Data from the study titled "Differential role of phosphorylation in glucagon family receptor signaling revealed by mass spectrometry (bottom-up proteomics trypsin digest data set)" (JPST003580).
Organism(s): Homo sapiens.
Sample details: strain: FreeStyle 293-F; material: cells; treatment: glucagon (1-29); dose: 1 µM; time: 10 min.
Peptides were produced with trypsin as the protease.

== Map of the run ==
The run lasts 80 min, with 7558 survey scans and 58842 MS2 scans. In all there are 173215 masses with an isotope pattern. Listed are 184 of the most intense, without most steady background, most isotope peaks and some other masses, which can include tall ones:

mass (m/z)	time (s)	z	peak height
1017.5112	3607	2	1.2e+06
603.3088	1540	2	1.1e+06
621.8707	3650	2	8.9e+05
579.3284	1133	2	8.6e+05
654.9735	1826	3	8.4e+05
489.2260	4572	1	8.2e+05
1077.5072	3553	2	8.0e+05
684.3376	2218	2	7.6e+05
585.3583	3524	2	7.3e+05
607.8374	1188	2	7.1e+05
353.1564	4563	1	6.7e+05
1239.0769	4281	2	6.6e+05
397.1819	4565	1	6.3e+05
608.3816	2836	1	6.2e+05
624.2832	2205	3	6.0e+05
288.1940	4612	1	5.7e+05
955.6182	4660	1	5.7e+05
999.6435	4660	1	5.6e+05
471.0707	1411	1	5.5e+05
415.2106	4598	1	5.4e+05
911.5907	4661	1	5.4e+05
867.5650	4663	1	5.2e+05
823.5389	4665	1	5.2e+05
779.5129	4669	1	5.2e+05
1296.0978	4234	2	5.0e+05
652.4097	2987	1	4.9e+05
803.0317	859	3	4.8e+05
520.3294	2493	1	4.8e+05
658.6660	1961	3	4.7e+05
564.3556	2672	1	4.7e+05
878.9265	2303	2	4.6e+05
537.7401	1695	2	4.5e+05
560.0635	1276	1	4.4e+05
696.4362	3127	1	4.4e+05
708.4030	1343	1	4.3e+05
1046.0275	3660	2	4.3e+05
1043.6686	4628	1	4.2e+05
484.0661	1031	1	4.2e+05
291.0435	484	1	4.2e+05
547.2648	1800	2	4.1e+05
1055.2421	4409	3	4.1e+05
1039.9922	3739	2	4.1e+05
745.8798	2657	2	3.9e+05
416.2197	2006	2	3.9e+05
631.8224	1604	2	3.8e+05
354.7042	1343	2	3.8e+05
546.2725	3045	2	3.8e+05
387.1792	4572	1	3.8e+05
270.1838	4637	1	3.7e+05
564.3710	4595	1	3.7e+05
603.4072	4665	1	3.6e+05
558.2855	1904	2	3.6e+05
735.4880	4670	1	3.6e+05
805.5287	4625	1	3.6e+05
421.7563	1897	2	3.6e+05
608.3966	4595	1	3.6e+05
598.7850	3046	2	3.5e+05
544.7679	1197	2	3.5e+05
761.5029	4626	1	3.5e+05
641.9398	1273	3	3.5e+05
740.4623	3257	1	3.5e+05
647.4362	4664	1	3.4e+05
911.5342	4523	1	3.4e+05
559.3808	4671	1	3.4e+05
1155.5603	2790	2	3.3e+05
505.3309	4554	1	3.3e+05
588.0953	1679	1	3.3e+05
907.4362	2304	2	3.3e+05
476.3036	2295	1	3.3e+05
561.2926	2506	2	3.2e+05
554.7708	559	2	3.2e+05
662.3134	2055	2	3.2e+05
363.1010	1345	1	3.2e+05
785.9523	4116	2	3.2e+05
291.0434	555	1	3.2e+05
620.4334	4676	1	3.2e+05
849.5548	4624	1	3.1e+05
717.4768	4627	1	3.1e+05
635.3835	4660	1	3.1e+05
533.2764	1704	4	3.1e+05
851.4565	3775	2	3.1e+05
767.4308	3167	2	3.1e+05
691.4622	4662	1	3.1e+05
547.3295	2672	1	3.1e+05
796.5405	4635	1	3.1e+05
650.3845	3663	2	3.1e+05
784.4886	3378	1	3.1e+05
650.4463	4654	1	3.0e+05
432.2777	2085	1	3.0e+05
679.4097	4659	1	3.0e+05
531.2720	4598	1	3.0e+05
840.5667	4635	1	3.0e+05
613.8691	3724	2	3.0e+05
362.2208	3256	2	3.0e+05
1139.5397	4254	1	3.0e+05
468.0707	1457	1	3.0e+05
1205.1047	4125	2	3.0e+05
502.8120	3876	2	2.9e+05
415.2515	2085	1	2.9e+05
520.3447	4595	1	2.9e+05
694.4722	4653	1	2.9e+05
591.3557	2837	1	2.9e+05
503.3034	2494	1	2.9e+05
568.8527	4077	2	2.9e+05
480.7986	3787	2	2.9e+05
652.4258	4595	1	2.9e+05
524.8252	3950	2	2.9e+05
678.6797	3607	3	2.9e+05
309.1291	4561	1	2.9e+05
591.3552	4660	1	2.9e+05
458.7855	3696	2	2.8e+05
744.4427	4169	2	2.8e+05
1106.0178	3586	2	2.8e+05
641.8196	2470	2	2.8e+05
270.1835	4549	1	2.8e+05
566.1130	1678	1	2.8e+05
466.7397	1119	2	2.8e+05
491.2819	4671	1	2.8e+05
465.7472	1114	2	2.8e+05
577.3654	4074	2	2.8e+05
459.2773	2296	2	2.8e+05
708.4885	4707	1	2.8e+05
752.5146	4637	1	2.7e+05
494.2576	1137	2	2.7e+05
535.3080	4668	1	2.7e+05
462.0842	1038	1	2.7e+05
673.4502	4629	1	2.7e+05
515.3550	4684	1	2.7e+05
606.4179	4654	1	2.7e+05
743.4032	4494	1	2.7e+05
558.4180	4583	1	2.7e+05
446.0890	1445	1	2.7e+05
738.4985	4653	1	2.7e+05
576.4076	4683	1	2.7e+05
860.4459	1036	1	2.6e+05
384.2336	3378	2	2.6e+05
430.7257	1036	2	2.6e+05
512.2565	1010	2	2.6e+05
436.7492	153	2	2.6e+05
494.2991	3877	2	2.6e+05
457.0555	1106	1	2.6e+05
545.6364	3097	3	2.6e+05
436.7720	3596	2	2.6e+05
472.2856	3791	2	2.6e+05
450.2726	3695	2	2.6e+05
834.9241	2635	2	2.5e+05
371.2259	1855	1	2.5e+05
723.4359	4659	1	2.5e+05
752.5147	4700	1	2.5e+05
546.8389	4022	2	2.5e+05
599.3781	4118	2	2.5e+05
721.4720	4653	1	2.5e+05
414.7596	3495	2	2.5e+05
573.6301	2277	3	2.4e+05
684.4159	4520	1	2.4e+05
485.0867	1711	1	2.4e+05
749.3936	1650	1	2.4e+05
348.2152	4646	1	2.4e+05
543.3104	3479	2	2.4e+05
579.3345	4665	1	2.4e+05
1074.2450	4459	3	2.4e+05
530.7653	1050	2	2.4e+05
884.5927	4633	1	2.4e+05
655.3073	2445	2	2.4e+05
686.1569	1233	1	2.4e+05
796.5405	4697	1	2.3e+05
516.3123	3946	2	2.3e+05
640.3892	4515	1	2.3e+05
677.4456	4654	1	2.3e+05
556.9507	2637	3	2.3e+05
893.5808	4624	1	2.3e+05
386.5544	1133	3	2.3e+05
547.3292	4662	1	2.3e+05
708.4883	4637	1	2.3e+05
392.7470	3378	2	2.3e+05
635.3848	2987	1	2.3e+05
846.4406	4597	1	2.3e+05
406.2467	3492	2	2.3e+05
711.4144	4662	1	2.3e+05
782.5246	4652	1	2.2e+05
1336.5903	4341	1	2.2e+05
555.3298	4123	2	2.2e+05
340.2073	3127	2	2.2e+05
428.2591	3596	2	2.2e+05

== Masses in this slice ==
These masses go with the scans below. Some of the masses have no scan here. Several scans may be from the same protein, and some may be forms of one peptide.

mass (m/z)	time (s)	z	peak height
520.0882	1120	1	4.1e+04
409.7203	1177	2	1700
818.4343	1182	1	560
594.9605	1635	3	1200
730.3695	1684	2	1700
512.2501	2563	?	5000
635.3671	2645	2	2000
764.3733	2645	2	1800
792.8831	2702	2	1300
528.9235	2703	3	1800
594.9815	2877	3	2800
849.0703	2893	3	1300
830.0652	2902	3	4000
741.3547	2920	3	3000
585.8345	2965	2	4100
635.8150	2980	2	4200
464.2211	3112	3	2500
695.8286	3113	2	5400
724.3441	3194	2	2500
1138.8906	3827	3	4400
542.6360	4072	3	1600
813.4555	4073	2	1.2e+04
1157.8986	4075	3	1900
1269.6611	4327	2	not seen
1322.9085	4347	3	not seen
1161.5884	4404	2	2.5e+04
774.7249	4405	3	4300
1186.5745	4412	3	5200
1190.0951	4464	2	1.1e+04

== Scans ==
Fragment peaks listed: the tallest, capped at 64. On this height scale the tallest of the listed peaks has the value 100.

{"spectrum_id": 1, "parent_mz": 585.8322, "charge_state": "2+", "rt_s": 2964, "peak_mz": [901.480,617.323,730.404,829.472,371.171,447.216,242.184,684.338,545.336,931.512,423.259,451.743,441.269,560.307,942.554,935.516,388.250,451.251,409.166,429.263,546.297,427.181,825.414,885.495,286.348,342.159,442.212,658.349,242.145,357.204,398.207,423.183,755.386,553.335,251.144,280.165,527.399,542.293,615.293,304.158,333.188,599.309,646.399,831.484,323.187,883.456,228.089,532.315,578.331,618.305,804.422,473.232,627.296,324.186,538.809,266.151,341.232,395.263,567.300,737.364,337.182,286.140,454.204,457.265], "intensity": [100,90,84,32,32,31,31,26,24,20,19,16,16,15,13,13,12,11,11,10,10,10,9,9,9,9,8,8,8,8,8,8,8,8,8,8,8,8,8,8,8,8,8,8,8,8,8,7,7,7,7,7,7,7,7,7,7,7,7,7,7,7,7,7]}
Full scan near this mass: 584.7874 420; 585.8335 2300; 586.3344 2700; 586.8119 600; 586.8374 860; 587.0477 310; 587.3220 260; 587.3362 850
Best candidate: EVLVLGLDGAGK - 90%
Marked peaks: 447.22: y5; 617.32: y7; 730.40: y8; 829.47: y9; 942.55: y10; 441.27: b4; 542.29: y6-H2O; 599.31: y7-H2O; 324.19: b3-H2O; 423.26: b4-H2O; 286.14: internal-GLD

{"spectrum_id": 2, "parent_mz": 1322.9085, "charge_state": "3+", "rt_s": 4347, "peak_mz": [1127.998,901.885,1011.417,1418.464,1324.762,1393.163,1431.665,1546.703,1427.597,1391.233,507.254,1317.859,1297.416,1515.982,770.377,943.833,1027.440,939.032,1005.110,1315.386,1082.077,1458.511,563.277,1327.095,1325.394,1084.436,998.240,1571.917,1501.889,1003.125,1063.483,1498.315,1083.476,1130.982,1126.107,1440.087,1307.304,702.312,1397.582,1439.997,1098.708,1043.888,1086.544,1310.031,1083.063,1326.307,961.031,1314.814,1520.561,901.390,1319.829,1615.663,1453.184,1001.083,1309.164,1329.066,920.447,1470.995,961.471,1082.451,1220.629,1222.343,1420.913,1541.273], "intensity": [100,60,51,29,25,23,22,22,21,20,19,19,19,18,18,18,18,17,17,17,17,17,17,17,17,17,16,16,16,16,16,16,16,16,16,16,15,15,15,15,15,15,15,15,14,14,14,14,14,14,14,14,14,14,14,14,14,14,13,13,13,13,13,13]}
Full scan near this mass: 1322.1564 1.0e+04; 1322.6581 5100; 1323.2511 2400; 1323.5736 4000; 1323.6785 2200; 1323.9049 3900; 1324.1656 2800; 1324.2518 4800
Best candidate: C[+57.0215]WTYETAVALDC[+57.0215]EIPNELPYNDYFEYFGPDFK - 60%
Marked peaks: 563.28: y5; 1427.60: y11; 901.39: y14(2+); 1128.00: y18(2+); 1329.07: y21(2+); 1011.42: b8; 1082.45: b9

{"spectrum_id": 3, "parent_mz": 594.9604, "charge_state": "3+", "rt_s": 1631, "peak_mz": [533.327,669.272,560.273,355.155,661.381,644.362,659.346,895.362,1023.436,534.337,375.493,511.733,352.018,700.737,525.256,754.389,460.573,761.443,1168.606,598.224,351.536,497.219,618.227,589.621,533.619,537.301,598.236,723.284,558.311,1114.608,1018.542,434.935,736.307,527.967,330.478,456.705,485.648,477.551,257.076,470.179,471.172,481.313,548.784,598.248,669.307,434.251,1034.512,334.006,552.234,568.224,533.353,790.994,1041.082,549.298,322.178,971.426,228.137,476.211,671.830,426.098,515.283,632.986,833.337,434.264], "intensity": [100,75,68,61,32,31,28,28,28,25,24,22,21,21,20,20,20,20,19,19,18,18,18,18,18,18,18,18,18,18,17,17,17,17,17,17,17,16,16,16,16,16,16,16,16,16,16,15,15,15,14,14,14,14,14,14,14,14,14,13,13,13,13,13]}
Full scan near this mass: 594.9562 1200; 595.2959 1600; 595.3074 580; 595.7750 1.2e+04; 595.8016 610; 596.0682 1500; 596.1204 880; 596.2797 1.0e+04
Best candidate: TAC[+57.0215]HQAPEQVQVLSSK - 99%
Marked peaks: 434.26: y4; 533.33: y5; 661.38: y6; 1114.61: y10; 470.18: b4; 598.24: b5; 669.27: b6; 895.36: b8; 1023.44: b9; 644.36: y6-NH3; 549.30: y10-NH3(2+); 1168.61: y11-NH3

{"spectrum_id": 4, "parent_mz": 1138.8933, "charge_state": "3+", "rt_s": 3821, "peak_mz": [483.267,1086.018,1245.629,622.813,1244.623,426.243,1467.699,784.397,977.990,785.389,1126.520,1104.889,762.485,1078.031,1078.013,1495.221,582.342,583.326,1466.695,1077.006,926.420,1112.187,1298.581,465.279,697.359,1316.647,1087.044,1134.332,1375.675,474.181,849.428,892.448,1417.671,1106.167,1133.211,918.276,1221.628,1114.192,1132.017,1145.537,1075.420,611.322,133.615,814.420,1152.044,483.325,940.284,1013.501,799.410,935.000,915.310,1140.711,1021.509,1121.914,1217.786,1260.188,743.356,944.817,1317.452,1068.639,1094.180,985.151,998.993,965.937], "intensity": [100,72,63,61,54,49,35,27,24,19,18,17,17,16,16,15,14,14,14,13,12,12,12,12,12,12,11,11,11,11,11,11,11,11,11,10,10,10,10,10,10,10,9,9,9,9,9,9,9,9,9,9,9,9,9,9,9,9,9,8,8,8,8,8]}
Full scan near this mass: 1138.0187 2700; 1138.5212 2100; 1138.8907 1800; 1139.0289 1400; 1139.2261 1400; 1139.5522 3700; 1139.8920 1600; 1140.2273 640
Best candidate: ILHTLLASGEDALDFTQESEPSYISDVGPPGR - 90%
Marked peaks: 426.24: y4; 483.27: y5; 582.34: y6; 697.36: y7; 784.40: y8; 1244.62: y12; 622.81: y12(2+); 465.28: b4; 762.49: b7; 1221.63: b12; 611.32: b12(2+); 849.43: b16(2+); 977.99: b18(2+); 1021.51: b19(2+); 1086.02: b20(2+); 1466.70: b27(2+); 1495.22: b28(2+); 1077.01: b20-H2O(2+); 1133.21: precursor-NH3(3+); 474.18: internal-QESE; 1245.63: y12 M+1

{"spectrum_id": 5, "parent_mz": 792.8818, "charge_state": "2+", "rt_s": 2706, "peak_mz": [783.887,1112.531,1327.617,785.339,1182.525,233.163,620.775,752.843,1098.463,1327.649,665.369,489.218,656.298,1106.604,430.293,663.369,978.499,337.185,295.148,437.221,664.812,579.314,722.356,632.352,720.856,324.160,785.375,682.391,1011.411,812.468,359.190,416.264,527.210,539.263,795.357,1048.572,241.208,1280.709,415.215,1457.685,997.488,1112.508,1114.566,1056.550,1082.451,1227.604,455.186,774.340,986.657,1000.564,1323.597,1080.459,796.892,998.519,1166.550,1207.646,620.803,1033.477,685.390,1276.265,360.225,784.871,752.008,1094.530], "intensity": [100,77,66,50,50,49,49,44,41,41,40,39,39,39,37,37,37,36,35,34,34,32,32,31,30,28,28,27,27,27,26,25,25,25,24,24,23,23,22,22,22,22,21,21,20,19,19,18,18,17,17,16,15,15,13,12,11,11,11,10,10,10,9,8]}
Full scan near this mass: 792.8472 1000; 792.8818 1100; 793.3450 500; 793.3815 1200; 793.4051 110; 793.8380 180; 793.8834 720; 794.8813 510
Best candidate: [+57.0215]-SLTNDWEDHLAVK - 85%
Marked peaks: 430.29: y4; 682.39: y6; 997.49: y8; 1112.53: y9; 1327.62: y11; 720.86: y12(2+); 359.19: b3; 774.34: b6; 665.37: y6-NH3; 1094.53: y9-H2O; 783.89: precursor-H2O(2+)

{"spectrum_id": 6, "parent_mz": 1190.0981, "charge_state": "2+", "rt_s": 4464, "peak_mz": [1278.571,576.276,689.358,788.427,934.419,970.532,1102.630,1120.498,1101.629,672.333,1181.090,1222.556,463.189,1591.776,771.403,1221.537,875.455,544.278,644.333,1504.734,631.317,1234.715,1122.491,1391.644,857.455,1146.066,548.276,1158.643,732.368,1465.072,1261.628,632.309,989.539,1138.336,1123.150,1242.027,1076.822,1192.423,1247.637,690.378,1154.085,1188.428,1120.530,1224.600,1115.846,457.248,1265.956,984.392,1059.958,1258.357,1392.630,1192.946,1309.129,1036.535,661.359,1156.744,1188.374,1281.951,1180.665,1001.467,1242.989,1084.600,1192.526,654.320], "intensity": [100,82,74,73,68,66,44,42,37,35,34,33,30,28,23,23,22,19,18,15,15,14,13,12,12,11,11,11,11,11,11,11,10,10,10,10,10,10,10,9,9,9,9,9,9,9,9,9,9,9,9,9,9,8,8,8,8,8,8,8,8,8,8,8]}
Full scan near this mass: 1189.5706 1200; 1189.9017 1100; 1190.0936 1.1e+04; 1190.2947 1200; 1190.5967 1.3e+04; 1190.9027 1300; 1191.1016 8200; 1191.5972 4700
Best candidate: [+57.0215]-FSGNLLVSLLGTWSDTSSGGPAR - 70%
Marked peaks: 457.25: y5; 544.28: y6; 631.32: y7; 732.37: y8; 934.42: y10; 1120.50: y11; 1221.54: y12; 1278.57: y13; 1391.64: y14; 1504.73: y15; 1591.78: y16; 463.19: b4; 576.28: b5; 689.36: b6; 788.43: b7; 875.46: b8; 1101.63: b10; 1158.64: b11; 672.33: b6-NH3; 771.40: b7-NH3; 857.46: b8-H2O; 970.53: b9-H2O; 1084.60: b10-NH3; 1181.09: precursor-H2O(2+); 1102.63: b10 M+1

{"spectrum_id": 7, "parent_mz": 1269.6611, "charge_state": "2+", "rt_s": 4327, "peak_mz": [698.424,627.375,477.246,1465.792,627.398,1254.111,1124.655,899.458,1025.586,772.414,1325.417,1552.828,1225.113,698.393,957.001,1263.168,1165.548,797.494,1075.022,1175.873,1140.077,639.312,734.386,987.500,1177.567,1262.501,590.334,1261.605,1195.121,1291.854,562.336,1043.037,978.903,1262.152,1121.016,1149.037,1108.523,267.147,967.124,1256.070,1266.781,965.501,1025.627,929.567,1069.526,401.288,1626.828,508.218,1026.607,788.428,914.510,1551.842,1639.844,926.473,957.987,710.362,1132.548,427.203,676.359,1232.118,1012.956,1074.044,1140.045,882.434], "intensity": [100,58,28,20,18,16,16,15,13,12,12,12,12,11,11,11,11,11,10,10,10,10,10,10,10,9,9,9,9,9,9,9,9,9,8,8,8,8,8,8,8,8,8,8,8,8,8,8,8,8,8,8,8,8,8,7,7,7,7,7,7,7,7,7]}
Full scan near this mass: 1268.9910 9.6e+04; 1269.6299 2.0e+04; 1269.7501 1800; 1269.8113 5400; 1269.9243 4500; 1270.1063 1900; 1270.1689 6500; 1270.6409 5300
Best candidate: LFSFLYQSSPDQ[+0.9840]VIDVAPELLR - 85%
Marked peaks: 401.29: y3; 627.38: y5; 698.42: y6; 797.49: y7; 1025.59: y9; 1124.66: y10; 1465.79: y13; 1552.83: y14; 1639.84: y15; 899.46: b7; 1626.83: b14; 676.36: y12-NH3(2+); 957.00: y17-H2O(2+); 477.25: b4-H2O; 590.33: b5-H2O; 882.43: b7-NH3

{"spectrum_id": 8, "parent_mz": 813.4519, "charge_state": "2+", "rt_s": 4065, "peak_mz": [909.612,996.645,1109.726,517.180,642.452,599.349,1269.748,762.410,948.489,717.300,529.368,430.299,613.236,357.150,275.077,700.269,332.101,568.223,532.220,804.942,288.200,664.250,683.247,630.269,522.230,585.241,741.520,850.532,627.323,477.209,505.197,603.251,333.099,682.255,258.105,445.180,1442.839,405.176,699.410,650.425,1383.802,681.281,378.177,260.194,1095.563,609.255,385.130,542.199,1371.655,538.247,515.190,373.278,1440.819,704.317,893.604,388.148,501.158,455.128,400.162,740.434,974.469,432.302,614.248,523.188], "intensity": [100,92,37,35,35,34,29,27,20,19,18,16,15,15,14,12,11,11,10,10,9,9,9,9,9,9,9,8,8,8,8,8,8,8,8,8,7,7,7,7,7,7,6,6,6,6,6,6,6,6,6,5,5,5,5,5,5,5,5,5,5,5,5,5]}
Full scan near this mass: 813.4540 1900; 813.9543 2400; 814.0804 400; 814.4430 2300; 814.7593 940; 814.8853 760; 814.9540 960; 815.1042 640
Best candidate: NAGNC[+57.0215]LSPAVIVGLLK - 99%
Marked peaks: 260.19: y2; 373.28: y3; 430.30: y4; 529.37: y5; 642.45: y6; 741.52: y7; 909.61: y9; 996.65: y10; 1109.73: y11; 1269.75: y12; 1383.80: y13; 1440.82: y14; 357.15: b4; 517.18: b5; 630.27: b6; 717.30: b7; 613.24: b6-NH3; 700.27: b7-NH3; 804.94: precursor-NH3(2+); 275.08: internal-NC[+57.0215]; 332.10: internal-GNC[+57.0215]

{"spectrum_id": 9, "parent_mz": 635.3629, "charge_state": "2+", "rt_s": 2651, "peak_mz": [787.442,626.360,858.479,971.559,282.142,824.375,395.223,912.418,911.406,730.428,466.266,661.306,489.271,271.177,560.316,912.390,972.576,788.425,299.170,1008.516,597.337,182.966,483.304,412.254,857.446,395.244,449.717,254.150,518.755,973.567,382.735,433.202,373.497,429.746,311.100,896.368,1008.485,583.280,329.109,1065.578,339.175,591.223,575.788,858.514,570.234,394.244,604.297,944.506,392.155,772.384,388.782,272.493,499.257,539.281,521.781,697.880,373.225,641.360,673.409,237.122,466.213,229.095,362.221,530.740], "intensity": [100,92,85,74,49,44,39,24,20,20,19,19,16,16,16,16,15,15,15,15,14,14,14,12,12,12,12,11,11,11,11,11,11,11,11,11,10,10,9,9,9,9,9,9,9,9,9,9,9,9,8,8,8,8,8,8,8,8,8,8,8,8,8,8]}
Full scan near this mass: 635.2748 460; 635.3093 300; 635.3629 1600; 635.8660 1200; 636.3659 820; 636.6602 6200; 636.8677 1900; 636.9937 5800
Best candidate: [+57.0215]-QLLAGGIAGAVSR - 65%
Marked peaks: 489.27: y5; 560.32: y6; 673.41: y7; 730.43: y8; 787.44: y9; 858.48: y10; 429.75: y10(2+); 971.56: y11; 299.17: b2; 412.25: b3; 597.34: b6; 282.14: b2-NH3; 394.24: b3-H2O; 395.22: b3-NH3; 466.27: b4-NH3; 271.18: a2; 626.36: precursor-H2O(2+)

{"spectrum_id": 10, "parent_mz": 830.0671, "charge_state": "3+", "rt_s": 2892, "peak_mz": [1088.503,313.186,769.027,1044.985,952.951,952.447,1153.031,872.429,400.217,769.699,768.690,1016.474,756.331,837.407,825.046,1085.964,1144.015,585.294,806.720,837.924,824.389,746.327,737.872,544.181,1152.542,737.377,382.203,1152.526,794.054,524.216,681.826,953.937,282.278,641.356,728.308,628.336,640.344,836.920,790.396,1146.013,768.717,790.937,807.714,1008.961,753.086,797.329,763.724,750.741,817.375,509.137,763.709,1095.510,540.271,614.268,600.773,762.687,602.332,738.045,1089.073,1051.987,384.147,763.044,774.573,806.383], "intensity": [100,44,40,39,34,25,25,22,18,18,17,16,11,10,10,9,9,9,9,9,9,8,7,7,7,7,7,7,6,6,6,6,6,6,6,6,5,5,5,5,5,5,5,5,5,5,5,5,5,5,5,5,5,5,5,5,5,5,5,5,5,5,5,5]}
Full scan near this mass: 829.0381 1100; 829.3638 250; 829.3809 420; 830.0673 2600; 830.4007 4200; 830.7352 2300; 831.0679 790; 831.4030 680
Best candidate: ALQSGQC[+57.0215]AGAALDVFTEEPPRDR - 90%
Marked peaks: 640.34: y5; 737.38: y12(2+); 836.92: y15(2+); 872.43: y16(2+); 952.45: y17(2+); 1016.47: y18(2+); 1044.99: y19(2+); 1088.50: y20(2+); 1152.54: y21(2+); 768.69: y21(3+); 806.38: y22(3+); 313.19: b3; 400.22: b4; 585.29: b6; 1144.02: y21-NH3(2+); 382.20: b4-H2O; 728.31: b7-NH3; 824.39: precursor-NH3(3+); 737.87: y12(2+) M+1; 769.03: y21(3+) M+1; 806.72: y22(3+) M+1; 952.95: y17(2+) M+1

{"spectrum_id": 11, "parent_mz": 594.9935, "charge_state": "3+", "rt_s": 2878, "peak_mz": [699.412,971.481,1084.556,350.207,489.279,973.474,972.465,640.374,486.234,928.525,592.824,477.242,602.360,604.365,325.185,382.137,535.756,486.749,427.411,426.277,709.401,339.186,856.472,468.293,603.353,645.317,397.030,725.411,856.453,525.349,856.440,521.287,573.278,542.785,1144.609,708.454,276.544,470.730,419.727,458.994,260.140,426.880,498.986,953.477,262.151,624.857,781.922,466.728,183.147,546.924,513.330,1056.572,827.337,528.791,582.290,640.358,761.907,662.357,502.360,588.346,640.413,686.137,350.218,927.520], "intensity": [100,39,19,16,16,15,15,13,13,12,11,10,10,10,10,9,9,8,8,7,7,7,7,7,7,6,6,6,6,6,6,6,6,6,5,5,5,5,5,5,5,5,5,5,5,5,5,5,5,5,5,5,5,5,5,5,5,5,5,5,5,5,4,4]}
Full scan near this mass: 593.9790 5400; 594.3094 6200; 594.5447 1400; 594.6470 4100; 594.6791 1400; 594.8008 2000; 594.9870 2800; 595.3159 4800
Best candidate: IRGVVDSEDLPLNISR - 99%
Marked peaks: 262.15: y2; 489.28: y4; 602.36: y5; 699.41: y6; 350.21: y6(2+); 927.52: y8; 1056.57: y9; 528.79: y9(2+); 426.28: b4; 525.35: b5; 640.37: b6; 856.45: b8; 971.48: b9; 486.23: b9(2+); 1084.56: b10; 542.79: b10(2+); 709.40: b7-H2O; 419.73: b8-H2O(2+); 953.48: b9-H2O; 477.24: b9-H2O(2+); 325.19: internal-PLN

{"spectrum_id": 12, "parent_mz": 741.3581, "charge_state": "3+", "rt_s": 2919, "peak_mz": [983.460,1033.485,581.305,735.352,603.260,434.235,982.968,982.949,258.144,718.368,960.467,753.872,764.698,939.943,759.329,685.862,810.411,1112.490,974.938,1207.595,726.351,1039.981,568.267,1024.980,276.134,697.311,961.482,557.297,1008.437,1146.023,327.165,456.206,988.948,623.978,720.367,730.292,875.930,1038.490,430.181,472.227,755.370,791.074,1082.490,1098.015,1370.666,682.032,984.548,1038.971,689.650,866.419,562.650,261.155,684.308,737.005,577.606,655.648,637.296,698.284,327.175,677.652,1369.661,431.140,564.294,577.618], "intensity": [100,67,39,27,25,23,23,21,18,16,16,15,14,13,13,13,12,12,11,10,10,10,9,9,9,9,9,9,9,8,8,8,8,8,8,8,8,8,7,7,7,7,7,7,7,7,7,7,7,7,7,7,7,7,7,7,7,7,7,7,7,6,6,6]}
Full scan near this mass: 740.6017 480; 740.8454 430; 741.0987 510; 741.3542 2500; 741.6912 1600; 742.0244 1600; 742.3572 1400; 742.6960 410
Best candidate: [+57.0215]-VTSEELHYFVQNHFTSAR - 85%
Marked peaks: 434.24: y4; 581.31: y5; 718.37: y6; 960.47: y8; 1369.66: y11; 753.87: y12(2+); 810.41: y13(2+); 982.97: y16(2+); 655.65: y16(3+); 1033.49: y17(2+); 258.14: b2; 603.26: b5; 988.95: b16(2+); 472.23: y8-NH3(2+); 866.42: y14-NH3(2+); 1024.98: y17-NH3(2+); 327.17: b3-H2O; 456.21: b4-H2O; 735.35: precursor-H2O(3+); 1370.67: y11 M+1

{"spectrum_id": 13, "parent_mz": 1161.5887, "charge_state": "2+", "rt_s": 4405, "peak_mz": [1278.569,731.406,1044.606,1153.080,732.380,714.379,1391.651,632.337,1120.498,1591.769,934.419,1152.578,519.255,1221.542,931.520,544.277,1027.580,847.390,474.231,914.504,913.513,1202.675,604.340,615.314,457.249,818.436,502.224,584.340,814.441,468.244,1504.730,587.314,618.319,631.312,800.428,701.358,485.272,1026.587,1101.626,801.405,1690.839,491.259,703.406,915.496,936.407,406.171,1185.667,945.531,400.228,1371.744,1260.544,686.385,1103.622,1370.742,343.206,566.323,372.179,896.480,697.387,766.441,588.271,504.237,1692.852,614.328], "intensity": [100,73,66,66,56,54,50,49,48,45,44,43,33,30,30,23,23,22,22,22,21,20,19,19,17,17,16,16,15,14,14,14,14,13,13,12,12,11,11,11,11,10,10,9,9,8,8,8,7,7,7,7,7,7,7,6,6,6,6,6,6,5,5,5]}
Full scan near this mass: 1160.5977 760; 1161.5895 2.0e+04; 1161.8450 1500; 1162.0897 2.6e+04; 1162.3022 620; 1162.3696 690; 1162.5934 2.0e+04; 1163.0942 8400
Best candidate: FSGNLLVSLLGTWSDTSSGGPAR - 99%
Marked peaks: 343.21: y3; 400.23: y4; 457.25: y5; 544.28: y6; 631.31: y7; 847.39: y9; 934.42: y10; 1120.50: y11; 1221.54: y12; 1278.57: y13; 1391.65: y14; 1504.73: y15; 1591.77: y16; 1690.84: y17; 406.17: b4; 519.26: b5; 632.34: b6; 731.41: b7; 818.44: b8; 931.52: b9; 1044.61: b10; 1101.63: b11; 1202.68: b12; 1260.54: y13-H2O; 502.22: b5-NH3; 614.33: b6-H2O; 615.31: b6-NH3; 714.38: b7-NH3; 800.43: b8-H2O; 801.41: b8-NH3; 913.51: b9-H2O; 914.50: b9-NH3; 1026.59: b10-H2O; 1027.58: b10-NH3; 1370.74: b13-H2O; 491.26: a5; 604.34: a6; 703.41: a7; 1152.58: precursor-H2O(2+); 1153.08: precursor-NH3(2+); 1371.74: b13-H2O M+1

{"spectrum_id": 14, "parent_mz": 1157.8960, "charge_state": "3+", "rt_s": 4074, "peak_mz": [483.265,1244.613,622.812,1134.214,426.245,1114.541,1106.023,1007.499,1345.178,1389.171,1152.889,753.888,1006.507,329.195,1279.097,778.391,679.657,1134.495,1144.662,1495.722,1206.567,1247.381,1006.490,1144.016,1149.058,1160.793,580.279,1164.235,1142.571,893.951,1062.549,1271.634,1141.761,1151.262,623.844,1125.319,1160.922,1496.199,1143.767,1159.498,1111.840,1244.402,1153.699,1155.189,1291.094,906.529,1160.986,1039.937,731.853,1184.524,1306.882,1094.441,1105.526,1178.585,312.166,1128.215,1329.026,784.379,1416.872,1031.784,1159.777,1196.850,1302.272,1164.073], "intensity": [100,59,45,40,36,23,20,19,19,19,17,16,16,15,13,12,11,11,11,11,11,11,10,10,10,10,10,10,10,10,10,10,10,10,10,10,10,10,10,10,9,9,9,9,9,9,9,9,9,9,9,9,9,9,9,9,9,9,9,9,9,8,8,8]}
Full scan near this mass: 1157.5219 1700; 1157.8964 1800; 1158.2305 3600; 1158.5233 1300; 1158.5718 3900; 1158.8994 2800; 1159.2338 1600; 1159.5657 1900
Best candidate: unidentified

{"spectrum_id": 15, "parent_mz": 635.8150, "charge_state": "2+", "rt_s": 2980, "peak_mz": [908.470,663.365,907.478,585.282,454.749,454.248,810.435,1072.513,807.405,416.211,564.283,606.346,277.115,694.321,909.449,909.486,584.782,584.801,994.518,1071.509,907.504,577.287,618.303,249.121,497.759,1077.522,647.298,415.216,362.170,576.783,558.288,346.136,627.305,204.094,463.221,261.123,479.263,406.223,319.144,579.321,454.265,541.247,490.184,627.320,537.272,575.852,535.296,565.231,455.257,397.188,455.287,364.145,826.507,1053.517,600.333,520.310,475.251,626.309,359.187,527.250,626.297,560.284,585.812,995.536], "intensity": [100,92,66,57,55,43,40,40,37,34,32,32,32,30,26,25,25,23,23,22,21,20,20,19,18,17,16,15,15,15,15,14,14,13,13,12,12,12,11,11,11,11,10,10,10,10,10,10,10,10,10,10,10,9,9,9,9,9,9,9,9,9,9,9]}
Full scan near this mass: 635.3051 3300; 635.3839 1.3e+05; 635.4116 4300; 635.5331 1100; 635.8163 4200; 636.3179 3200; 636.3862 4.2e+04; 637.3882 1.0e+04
Best candidate: EFSPFGSITSAK - 99%
Marked peaks: 406.22: y4; 606.35: y6; 663.37: y7; 810.44: y8; 907.48: y9; 454.25: y9(2+); 994.52: y10; 497.76: y10(2+); 277.12: b2; 364.15: b3; 346.14: b3-H2O; 249.12: a2; 627.31: precursor-NH3(2+)
Probable second peptide in the scan: TPYTIMFGPDK, charge 2, m/z 635.31; its peaks: 362.17: b3; 416.21: y4; 694.32: y6; 807.41: y7; 1071.51: y9

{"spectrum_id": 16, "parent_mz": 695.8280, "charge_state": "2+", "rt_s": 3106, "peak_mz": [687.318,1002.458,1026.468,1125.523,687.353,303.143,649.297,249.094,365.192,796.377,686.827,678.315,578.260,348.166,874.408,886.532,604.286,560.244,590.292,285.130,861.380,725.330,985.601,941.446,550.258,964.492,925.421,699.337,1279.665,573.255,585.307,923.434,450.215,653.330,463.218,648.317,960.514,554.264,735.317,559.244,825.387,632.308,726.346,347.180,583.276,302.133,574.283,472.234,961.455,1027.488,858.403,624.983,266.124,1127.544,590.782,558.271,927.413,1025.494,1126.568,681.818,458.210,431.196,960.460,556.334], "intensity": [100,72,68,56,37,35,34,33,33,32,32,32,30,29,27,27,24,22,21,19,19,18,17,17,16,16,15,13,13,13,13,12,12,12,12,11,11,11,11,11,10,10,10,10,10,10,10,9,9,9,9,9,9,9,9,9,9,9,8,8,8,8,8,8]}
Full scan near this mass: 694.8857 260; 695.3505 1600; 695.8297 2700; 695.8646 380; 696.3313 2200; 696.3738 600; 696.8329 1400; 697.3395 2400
Best candidate: QHVTEAFQFHF - 99%
Marked peaks: 303.14: y2; 450.22: y3; 725.33: y5; 796.38: y6; 925.42: y7; 463.22: y7(2+); 1026.47: y8; 1125.52: y9; 266.12: b2; 365.19: b3; 941.45: b8; 554.26: y9-H2O(2+); 249.09: b2-NH3; 347.18: b3-H2O; 348.17: b3-NH3; 578.26: b5-NH3; 648.32: b6-H2O; 649.30: b6-NH3; 923.43: b8-H2O; 604.29: b10-H2O(2+); 686.83: precursor-H2O(2+); 687.32: precursor-NH3(2+); 302.13: internal-TEA

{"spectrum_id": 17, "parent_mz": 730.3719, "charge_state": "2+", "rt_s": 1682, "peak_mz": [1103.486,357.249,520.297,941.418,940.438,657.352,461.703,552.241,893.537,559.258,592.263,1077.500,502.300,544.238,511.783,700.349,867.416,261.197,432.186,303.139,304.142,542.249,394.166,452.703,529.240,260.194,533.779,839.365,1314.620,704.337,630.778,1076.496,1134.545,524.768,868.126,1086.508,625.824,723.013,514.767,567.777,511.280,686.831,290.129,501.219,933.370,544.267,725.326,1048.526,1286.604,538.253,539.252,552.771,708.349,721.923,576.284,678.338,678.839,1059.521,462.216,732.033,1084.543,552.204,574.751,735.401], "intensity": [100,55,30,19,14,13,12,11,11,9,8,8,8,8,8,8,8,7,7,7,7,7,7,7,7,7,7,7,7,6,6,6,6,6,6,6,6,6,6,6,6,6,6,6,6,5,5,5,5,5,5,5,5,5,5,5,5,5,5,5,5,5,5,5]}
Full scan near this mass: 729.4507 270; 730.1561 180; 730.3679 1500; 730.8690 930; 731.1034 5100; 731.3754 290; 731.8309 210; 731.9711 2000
Best candidate: none found

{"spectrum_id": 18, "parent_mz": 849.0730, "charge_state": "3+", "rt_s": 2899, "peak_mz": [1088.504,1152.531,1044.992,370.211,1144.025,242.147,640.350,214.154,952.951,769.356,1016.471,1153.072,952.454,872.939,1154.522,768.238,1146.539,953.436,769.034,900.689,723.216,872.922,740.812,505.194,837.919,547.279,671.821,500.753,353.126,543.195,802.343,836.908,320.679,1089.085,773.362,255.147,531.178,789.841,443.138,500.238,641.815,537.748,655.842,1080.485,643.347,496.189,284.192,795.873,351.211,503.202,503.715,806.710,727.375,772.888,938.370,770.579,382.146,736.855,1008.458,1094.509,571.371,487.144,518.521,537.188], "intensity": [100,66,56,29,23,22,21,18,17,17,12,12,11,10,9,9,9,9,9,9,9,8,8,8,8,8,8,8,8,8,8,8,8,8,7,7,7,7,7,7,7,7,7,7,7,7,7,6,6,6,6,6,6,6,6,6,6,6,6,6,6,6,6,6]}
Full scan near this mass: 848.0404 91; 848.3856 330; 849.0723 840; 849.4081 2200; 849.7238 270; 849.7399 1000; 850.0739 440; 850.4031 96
Compared with scan 10, this peptide measures about 57.02 Da heavier. Recurring here: scan 10's y5, y15(2+), y17(2+), y18(2+), y19(2+), y20(2+) and y21(2+). Shifted by that mass: scan 10's b3 to 370.21.
Best candidate: [+57.0215]-ALQSGQC[+57.0215]AGAALDVFTEEPPRDR - 70%
Marked peaks: 640.35: y5; 320.68: y5(2+); 500.24: y8(2+); 1146.54: y9; 772.89: y13(2+); 836.91: y15(2+); 952.45: y17(2+); 1016.47: y18(2+); 1044.99: y19(2+); 1088.50: y20(2+); 1152.53: y21(2+); 242.15: b2; 370.21: b3; 802.34: b7; 671.82: y11-H2O(2+); 1144.03: y21-NH3(2+); 214.15: a2; 351.21: internal-PPR; 952.95: y17(2+) M+1

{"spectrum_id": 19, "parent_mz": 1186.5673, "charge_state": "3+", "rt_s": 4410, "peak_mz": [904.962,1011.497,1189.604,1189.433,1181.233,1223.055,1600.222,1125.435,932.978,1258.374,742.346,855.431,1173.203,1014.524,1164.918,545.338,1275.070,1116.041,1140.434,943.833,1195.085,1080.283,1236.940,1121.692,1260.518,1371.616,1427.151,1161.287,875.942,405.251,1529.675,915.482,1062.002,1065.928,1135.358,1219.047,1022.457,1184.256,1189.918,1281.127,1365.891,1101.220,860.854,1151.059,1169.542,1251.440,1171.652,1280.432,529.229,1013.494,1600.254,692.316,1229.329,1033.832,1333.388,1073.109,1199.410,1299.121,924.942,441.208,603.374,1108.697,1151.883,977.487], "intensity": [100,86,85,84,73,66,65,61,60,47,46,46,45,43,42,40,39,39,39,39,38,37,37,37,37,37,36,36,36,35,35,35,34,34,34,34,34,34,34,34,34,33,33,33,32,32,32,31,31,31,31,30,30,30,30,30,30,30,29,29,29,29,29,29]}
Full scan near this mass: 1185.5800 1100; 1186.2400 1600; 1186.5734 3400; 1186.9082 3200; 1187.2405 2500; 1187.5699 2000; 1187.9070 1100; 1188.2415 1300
Best candidate: DPFN[+0.9840]PFELTNHAVLLVGYGTDSASGMDYWIVK - 50% / DPFNPFELTN[+0.9840]HAVLLVGYGTDSASGMDYWIVK - 10% / DPFNPFELTNHAVLLVGYGTDSASGMDYWIVK via the M+1 peak - 10%
Marked peaks (best match): 545.34: y4; 1011.50: y8; 1371.62: y12; 1529.68: y14; 924.94: y17(2+); 1299.12: y24(2+); 742.35: b13(2+); 855.43: b15(2+); 904.96: b16(2+); 1195.09: b22(2+); 1600.22: b29(2+)

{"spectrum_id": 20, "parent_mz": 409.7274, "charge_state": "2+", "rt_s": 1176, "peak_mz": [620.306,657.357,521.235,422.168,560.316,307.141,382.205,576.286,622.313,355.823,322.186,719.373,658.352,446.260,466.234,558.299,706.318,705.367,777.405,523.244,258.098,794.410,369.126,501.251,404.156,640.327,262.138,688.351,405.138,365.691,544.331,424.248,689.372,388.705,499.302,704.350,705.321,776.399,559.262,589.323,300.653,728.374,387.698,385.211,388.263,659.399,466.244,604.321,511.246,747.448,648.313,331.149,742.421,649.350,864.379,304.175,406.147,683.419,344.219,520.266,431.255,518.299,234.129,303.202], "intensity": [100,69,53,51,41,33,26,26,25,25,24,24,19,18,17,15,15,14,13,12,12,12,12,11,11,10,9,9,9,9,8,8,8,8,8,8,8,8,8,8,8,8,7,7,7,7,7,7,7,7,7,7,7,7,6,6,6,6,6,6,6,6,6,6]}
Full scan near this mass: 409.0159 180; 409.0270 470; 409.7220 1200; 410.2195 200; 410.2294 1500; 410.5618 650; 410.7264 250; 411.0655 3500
Best candidate: VVVVDC[+57.0215]K - 99%
Marked peaks: 307.14: y2; 422.17: y3; 521.24: y4; 620.31: y5; 719.37: y6; 404.16: y3-H2O; 405.14: y3-NH3

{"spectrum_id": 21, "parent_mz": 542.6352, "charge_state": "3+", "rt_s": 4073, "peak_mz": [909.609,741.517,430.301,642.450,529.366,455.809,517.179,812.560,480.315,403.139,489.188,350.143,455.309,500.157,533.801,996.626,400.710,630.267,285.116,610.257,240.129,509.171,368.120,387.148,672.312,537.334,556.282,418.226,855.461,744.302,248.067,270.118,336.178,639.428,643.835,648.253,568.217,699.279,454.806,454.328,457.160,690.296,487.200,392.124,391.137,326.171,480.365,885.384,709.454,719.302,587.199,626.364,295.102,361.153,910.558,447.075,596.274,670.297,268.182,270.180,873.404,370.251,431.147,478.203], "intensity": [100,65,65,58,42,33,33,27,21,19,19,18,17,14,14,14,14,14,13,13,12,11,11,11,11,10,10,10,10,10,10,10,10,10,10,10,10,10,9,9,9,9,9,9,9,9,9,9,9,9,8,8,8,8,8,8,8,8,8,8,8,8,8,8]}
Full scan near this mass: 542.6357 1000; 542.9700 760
The same neutral mass as scan 8, at another charge and at about the same time. Shared peaks include that scan's b5, b6, y4, y5, y6, y7, y9 and y10.
Best candidate: NAGNC[+57.0215]LSPAVIVGLLK - 99%
Marked peaks: 430.30: y4; 529.37: y5; 642.45: y6; 741.52: y7; 812.56: y8; 909.61: y9; 455.31: y9(2+); 996.63: y10; 517.18: b5; 630.27: b6; 885.38: b9; 626.36: y12-H2O(2+); 500.16: b5-NH3; 699.28: b7-H2O; 489.19: a5; 270.18: internal-IVG; 361.15: internal-C[+57.0215]LS; 403.14: internal-AGNC[+57.0215]; 480.32: internal-PAVIV; 537.33: internal-PAVIVG

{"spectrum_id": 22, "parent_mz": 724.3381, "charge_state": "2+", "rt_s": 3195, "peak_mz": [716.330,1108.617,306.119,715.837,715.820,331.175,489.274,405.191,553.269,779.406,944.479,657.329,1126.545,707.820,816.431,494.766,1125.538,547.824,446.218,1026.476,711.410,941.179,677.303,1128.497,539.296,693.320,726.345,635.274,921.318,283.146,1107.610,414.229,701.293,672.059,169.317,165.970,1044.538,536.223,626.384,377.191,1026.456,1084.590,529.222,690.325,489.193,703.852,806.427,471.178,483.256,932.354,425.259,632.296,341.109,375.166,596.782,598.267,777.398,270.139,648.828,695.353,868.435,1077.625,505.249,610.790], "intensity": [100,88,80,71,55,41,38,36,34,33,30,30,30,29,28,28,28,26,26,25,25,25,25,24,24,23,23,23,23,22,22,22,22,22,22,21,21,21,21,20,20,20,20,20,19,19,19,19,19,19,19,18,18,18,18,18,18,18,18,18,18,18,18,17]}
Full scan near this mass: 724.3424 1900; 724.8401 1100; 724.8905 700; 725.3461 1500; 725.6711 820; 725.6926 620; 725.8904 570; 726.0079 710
Best candidate: [+57.0215]-QHVTEAFQFHF - 20% / QH[+57.0215]VTEAFQFHF - 20%
Marked peaks (best match): 1026.48: y8; 1125.54: y9; 306.12: b2-NH3; 405.19: b3-NH3; 505.25: b4-H2O; 635.27: b5-NH3; 1128.50: b9-NH3; 715.82: precursor-NH3(2+); 1126.55: y9 M+1

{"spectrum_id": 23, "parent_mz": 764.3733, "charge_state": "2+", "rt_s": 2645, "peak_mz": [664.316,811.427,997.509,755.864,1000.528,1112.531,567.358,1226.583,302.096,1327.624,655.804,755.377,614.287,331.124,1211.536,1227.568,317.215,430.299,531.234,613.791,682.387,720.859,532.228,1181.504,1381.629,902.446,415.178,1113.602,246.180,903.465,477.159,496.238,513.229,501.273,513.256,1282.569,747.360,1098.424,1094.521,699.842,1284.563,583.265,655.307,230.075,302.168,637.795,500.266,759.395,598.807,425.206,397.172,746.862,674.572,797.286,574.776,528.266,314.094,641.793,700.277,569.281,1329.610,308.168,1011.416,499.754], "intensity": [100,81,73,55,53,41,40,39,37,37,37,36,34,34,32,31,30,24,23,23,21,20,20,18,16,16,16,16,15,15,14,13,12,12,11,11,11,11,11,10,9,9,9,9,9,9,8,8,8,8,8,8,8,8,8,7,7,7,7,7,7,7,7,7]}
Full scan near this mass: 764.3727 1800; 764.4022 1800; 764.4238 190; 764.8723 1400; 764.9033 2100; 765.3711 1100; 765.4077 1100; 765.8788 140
Compared with scan 5, this peptide measures about 57.02 Da lighter. Shared peaks include scan 5's y4, y6, y8, y9, y11 and y12(2+). Shifted by that mass: that scan's b3 to 302.17.
Best candidate: SLTNDWEDHLAVK - 99%
Marked peaks: 246.18: y2; 317.22: y3; 430.30: y4; 567.36: y5; 682.39: y6; 811.43: y7; 997.51: y8; 1112.53: y9; 1226.58: y10; 613.79: y10(2+); 1327.62: y11; 664.32: y11(2+); 720.86: y12(2+); 302.17: b3; 531.23: b5; 1211.54: b10; 1282.57: b11; 641.79: b11(2+); 1381.63: b12; 1094.52: y9-H2O; 655.31: y11-H2O(2+); 655.80: y11-NH3(2+); 513.23: b5-H2O; 755.38: precursor-H2O(2+); 755.86: precursor-NH3(2+); 230.08: internal-ND; 331.12: internal-TND; 614.29: y10(2+) M+1

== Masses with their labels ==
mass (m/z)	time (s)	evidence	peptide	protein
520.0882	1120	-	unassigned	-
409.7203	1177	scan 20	VVVVDC[+57.0215]K	TIMM50
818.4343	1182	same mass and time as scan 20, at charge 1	VVVVDC[+57.0215]K	TIMM50
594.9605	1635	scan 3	TAC[+57.0215]HQAPEQVQVLSSK	CHPT1
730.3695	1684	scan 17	unassigned	-
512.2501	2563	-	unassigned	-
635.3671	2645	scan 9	[+57.0215]-QLLAGGIAGAVSR (uncertain)	SLC25A24, if the peptide is right
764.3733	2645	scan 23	SLTNDWEDHLAVK	HSP90AB1 (or a close relative)
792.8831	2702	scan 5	[+57.0215]-SLTNDWEDHLAVK	HSP90AB1 (or a close relative)
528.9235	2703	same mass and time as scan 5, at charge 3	[+57.0215]-SLTNDWEDHLAVK	HSP90AB1 (or a close relative)
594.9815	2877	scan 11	IRGVVDSEDLPLNISR	HSP90AB1 (or a close relative)
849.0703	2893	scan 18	[+57.0215]-ALQSGQC[+57.0215]AGAALDVFTEEPPRDR (uncertain)	PHGDH, if the peptide is right
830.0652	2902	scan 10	ALQSGQC[+57.0215]AGAALDVFTEEPPRDR	PHGDH
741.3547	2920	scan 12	[+57.0215]-VTSEELHYFVQNHFTSAR	UQCRC2
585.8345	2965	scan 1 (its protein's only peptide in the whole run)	EVLVLGLDGAGK	ARL10 (rests on one peptide)
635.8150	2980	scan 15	EFSPFGSITSAK	PABPC4
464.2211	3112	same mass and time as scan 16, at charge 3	QHVTEAFQFHF	PHGDH
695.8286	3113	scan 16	QHVTEAFQFHF	PHGDH
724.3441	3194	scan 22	[+57.0215]-QHVTEAFQFHF (only a guess)	PHGDH, if the peptide is right
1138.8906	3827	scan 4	ILHTLLASGEDALDFTQESEPSYISDVGPPGR	NUP93
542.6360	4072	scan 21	NAGNC[+57.0215]LSPAVIVGLLK	PHGDH
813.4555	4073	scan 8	NAGNC[+57.0215]LSPAVIVGLLK	PHGDH
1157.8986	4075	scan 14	unassigned	-
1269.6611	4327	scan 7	LFSFLYQSSPDQ[+0.9840]VIDVAPELLR	IPO4
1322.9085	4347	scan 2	C[+57.0215]WTYETAVALDC[+57.0215]EIPNELPYNDYFEYFGPDFK (uncertain)	HDAC2, if the peptide is right
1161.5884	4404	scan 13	FSGNLLVSLLGTWSDTSSGGPAR	SEC61A1
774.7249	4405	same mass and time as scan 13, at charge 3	FSGNLLVSLLGTWSDTSSGGPAR	SEC61A1
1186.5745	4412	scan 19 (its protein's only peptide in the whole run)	DPFN[+0.9840]PFELTNHAVLLVGYGTDSASGMDYWIVK (uncertain)	CTSC, if the peptide is right (rests on one peptide)
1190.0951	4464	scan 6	[+57.0215]-FSGNLLVSLLGTWSDTSSGGPAR (uncertain)	SEC61A1, if the peptide is right

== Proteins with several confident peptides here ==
- Scans 5, 11 and 23: 2 peptides of Heat shock protein HSP 90-beta (HSP90AB1, P08238). These scans cover residues 307-319 and 377-392 of its 724 residues. Each could also come from a close relative.
- Scans 8, 10, 16 and 21: 3 peptides of D-3-phosphoglycerate dehydrogenase (PHGDH, O43175). These scans cover residues 248-270, 365-380 and 523-533 of its 533 residues. Scans 18 and 22 may belong here too.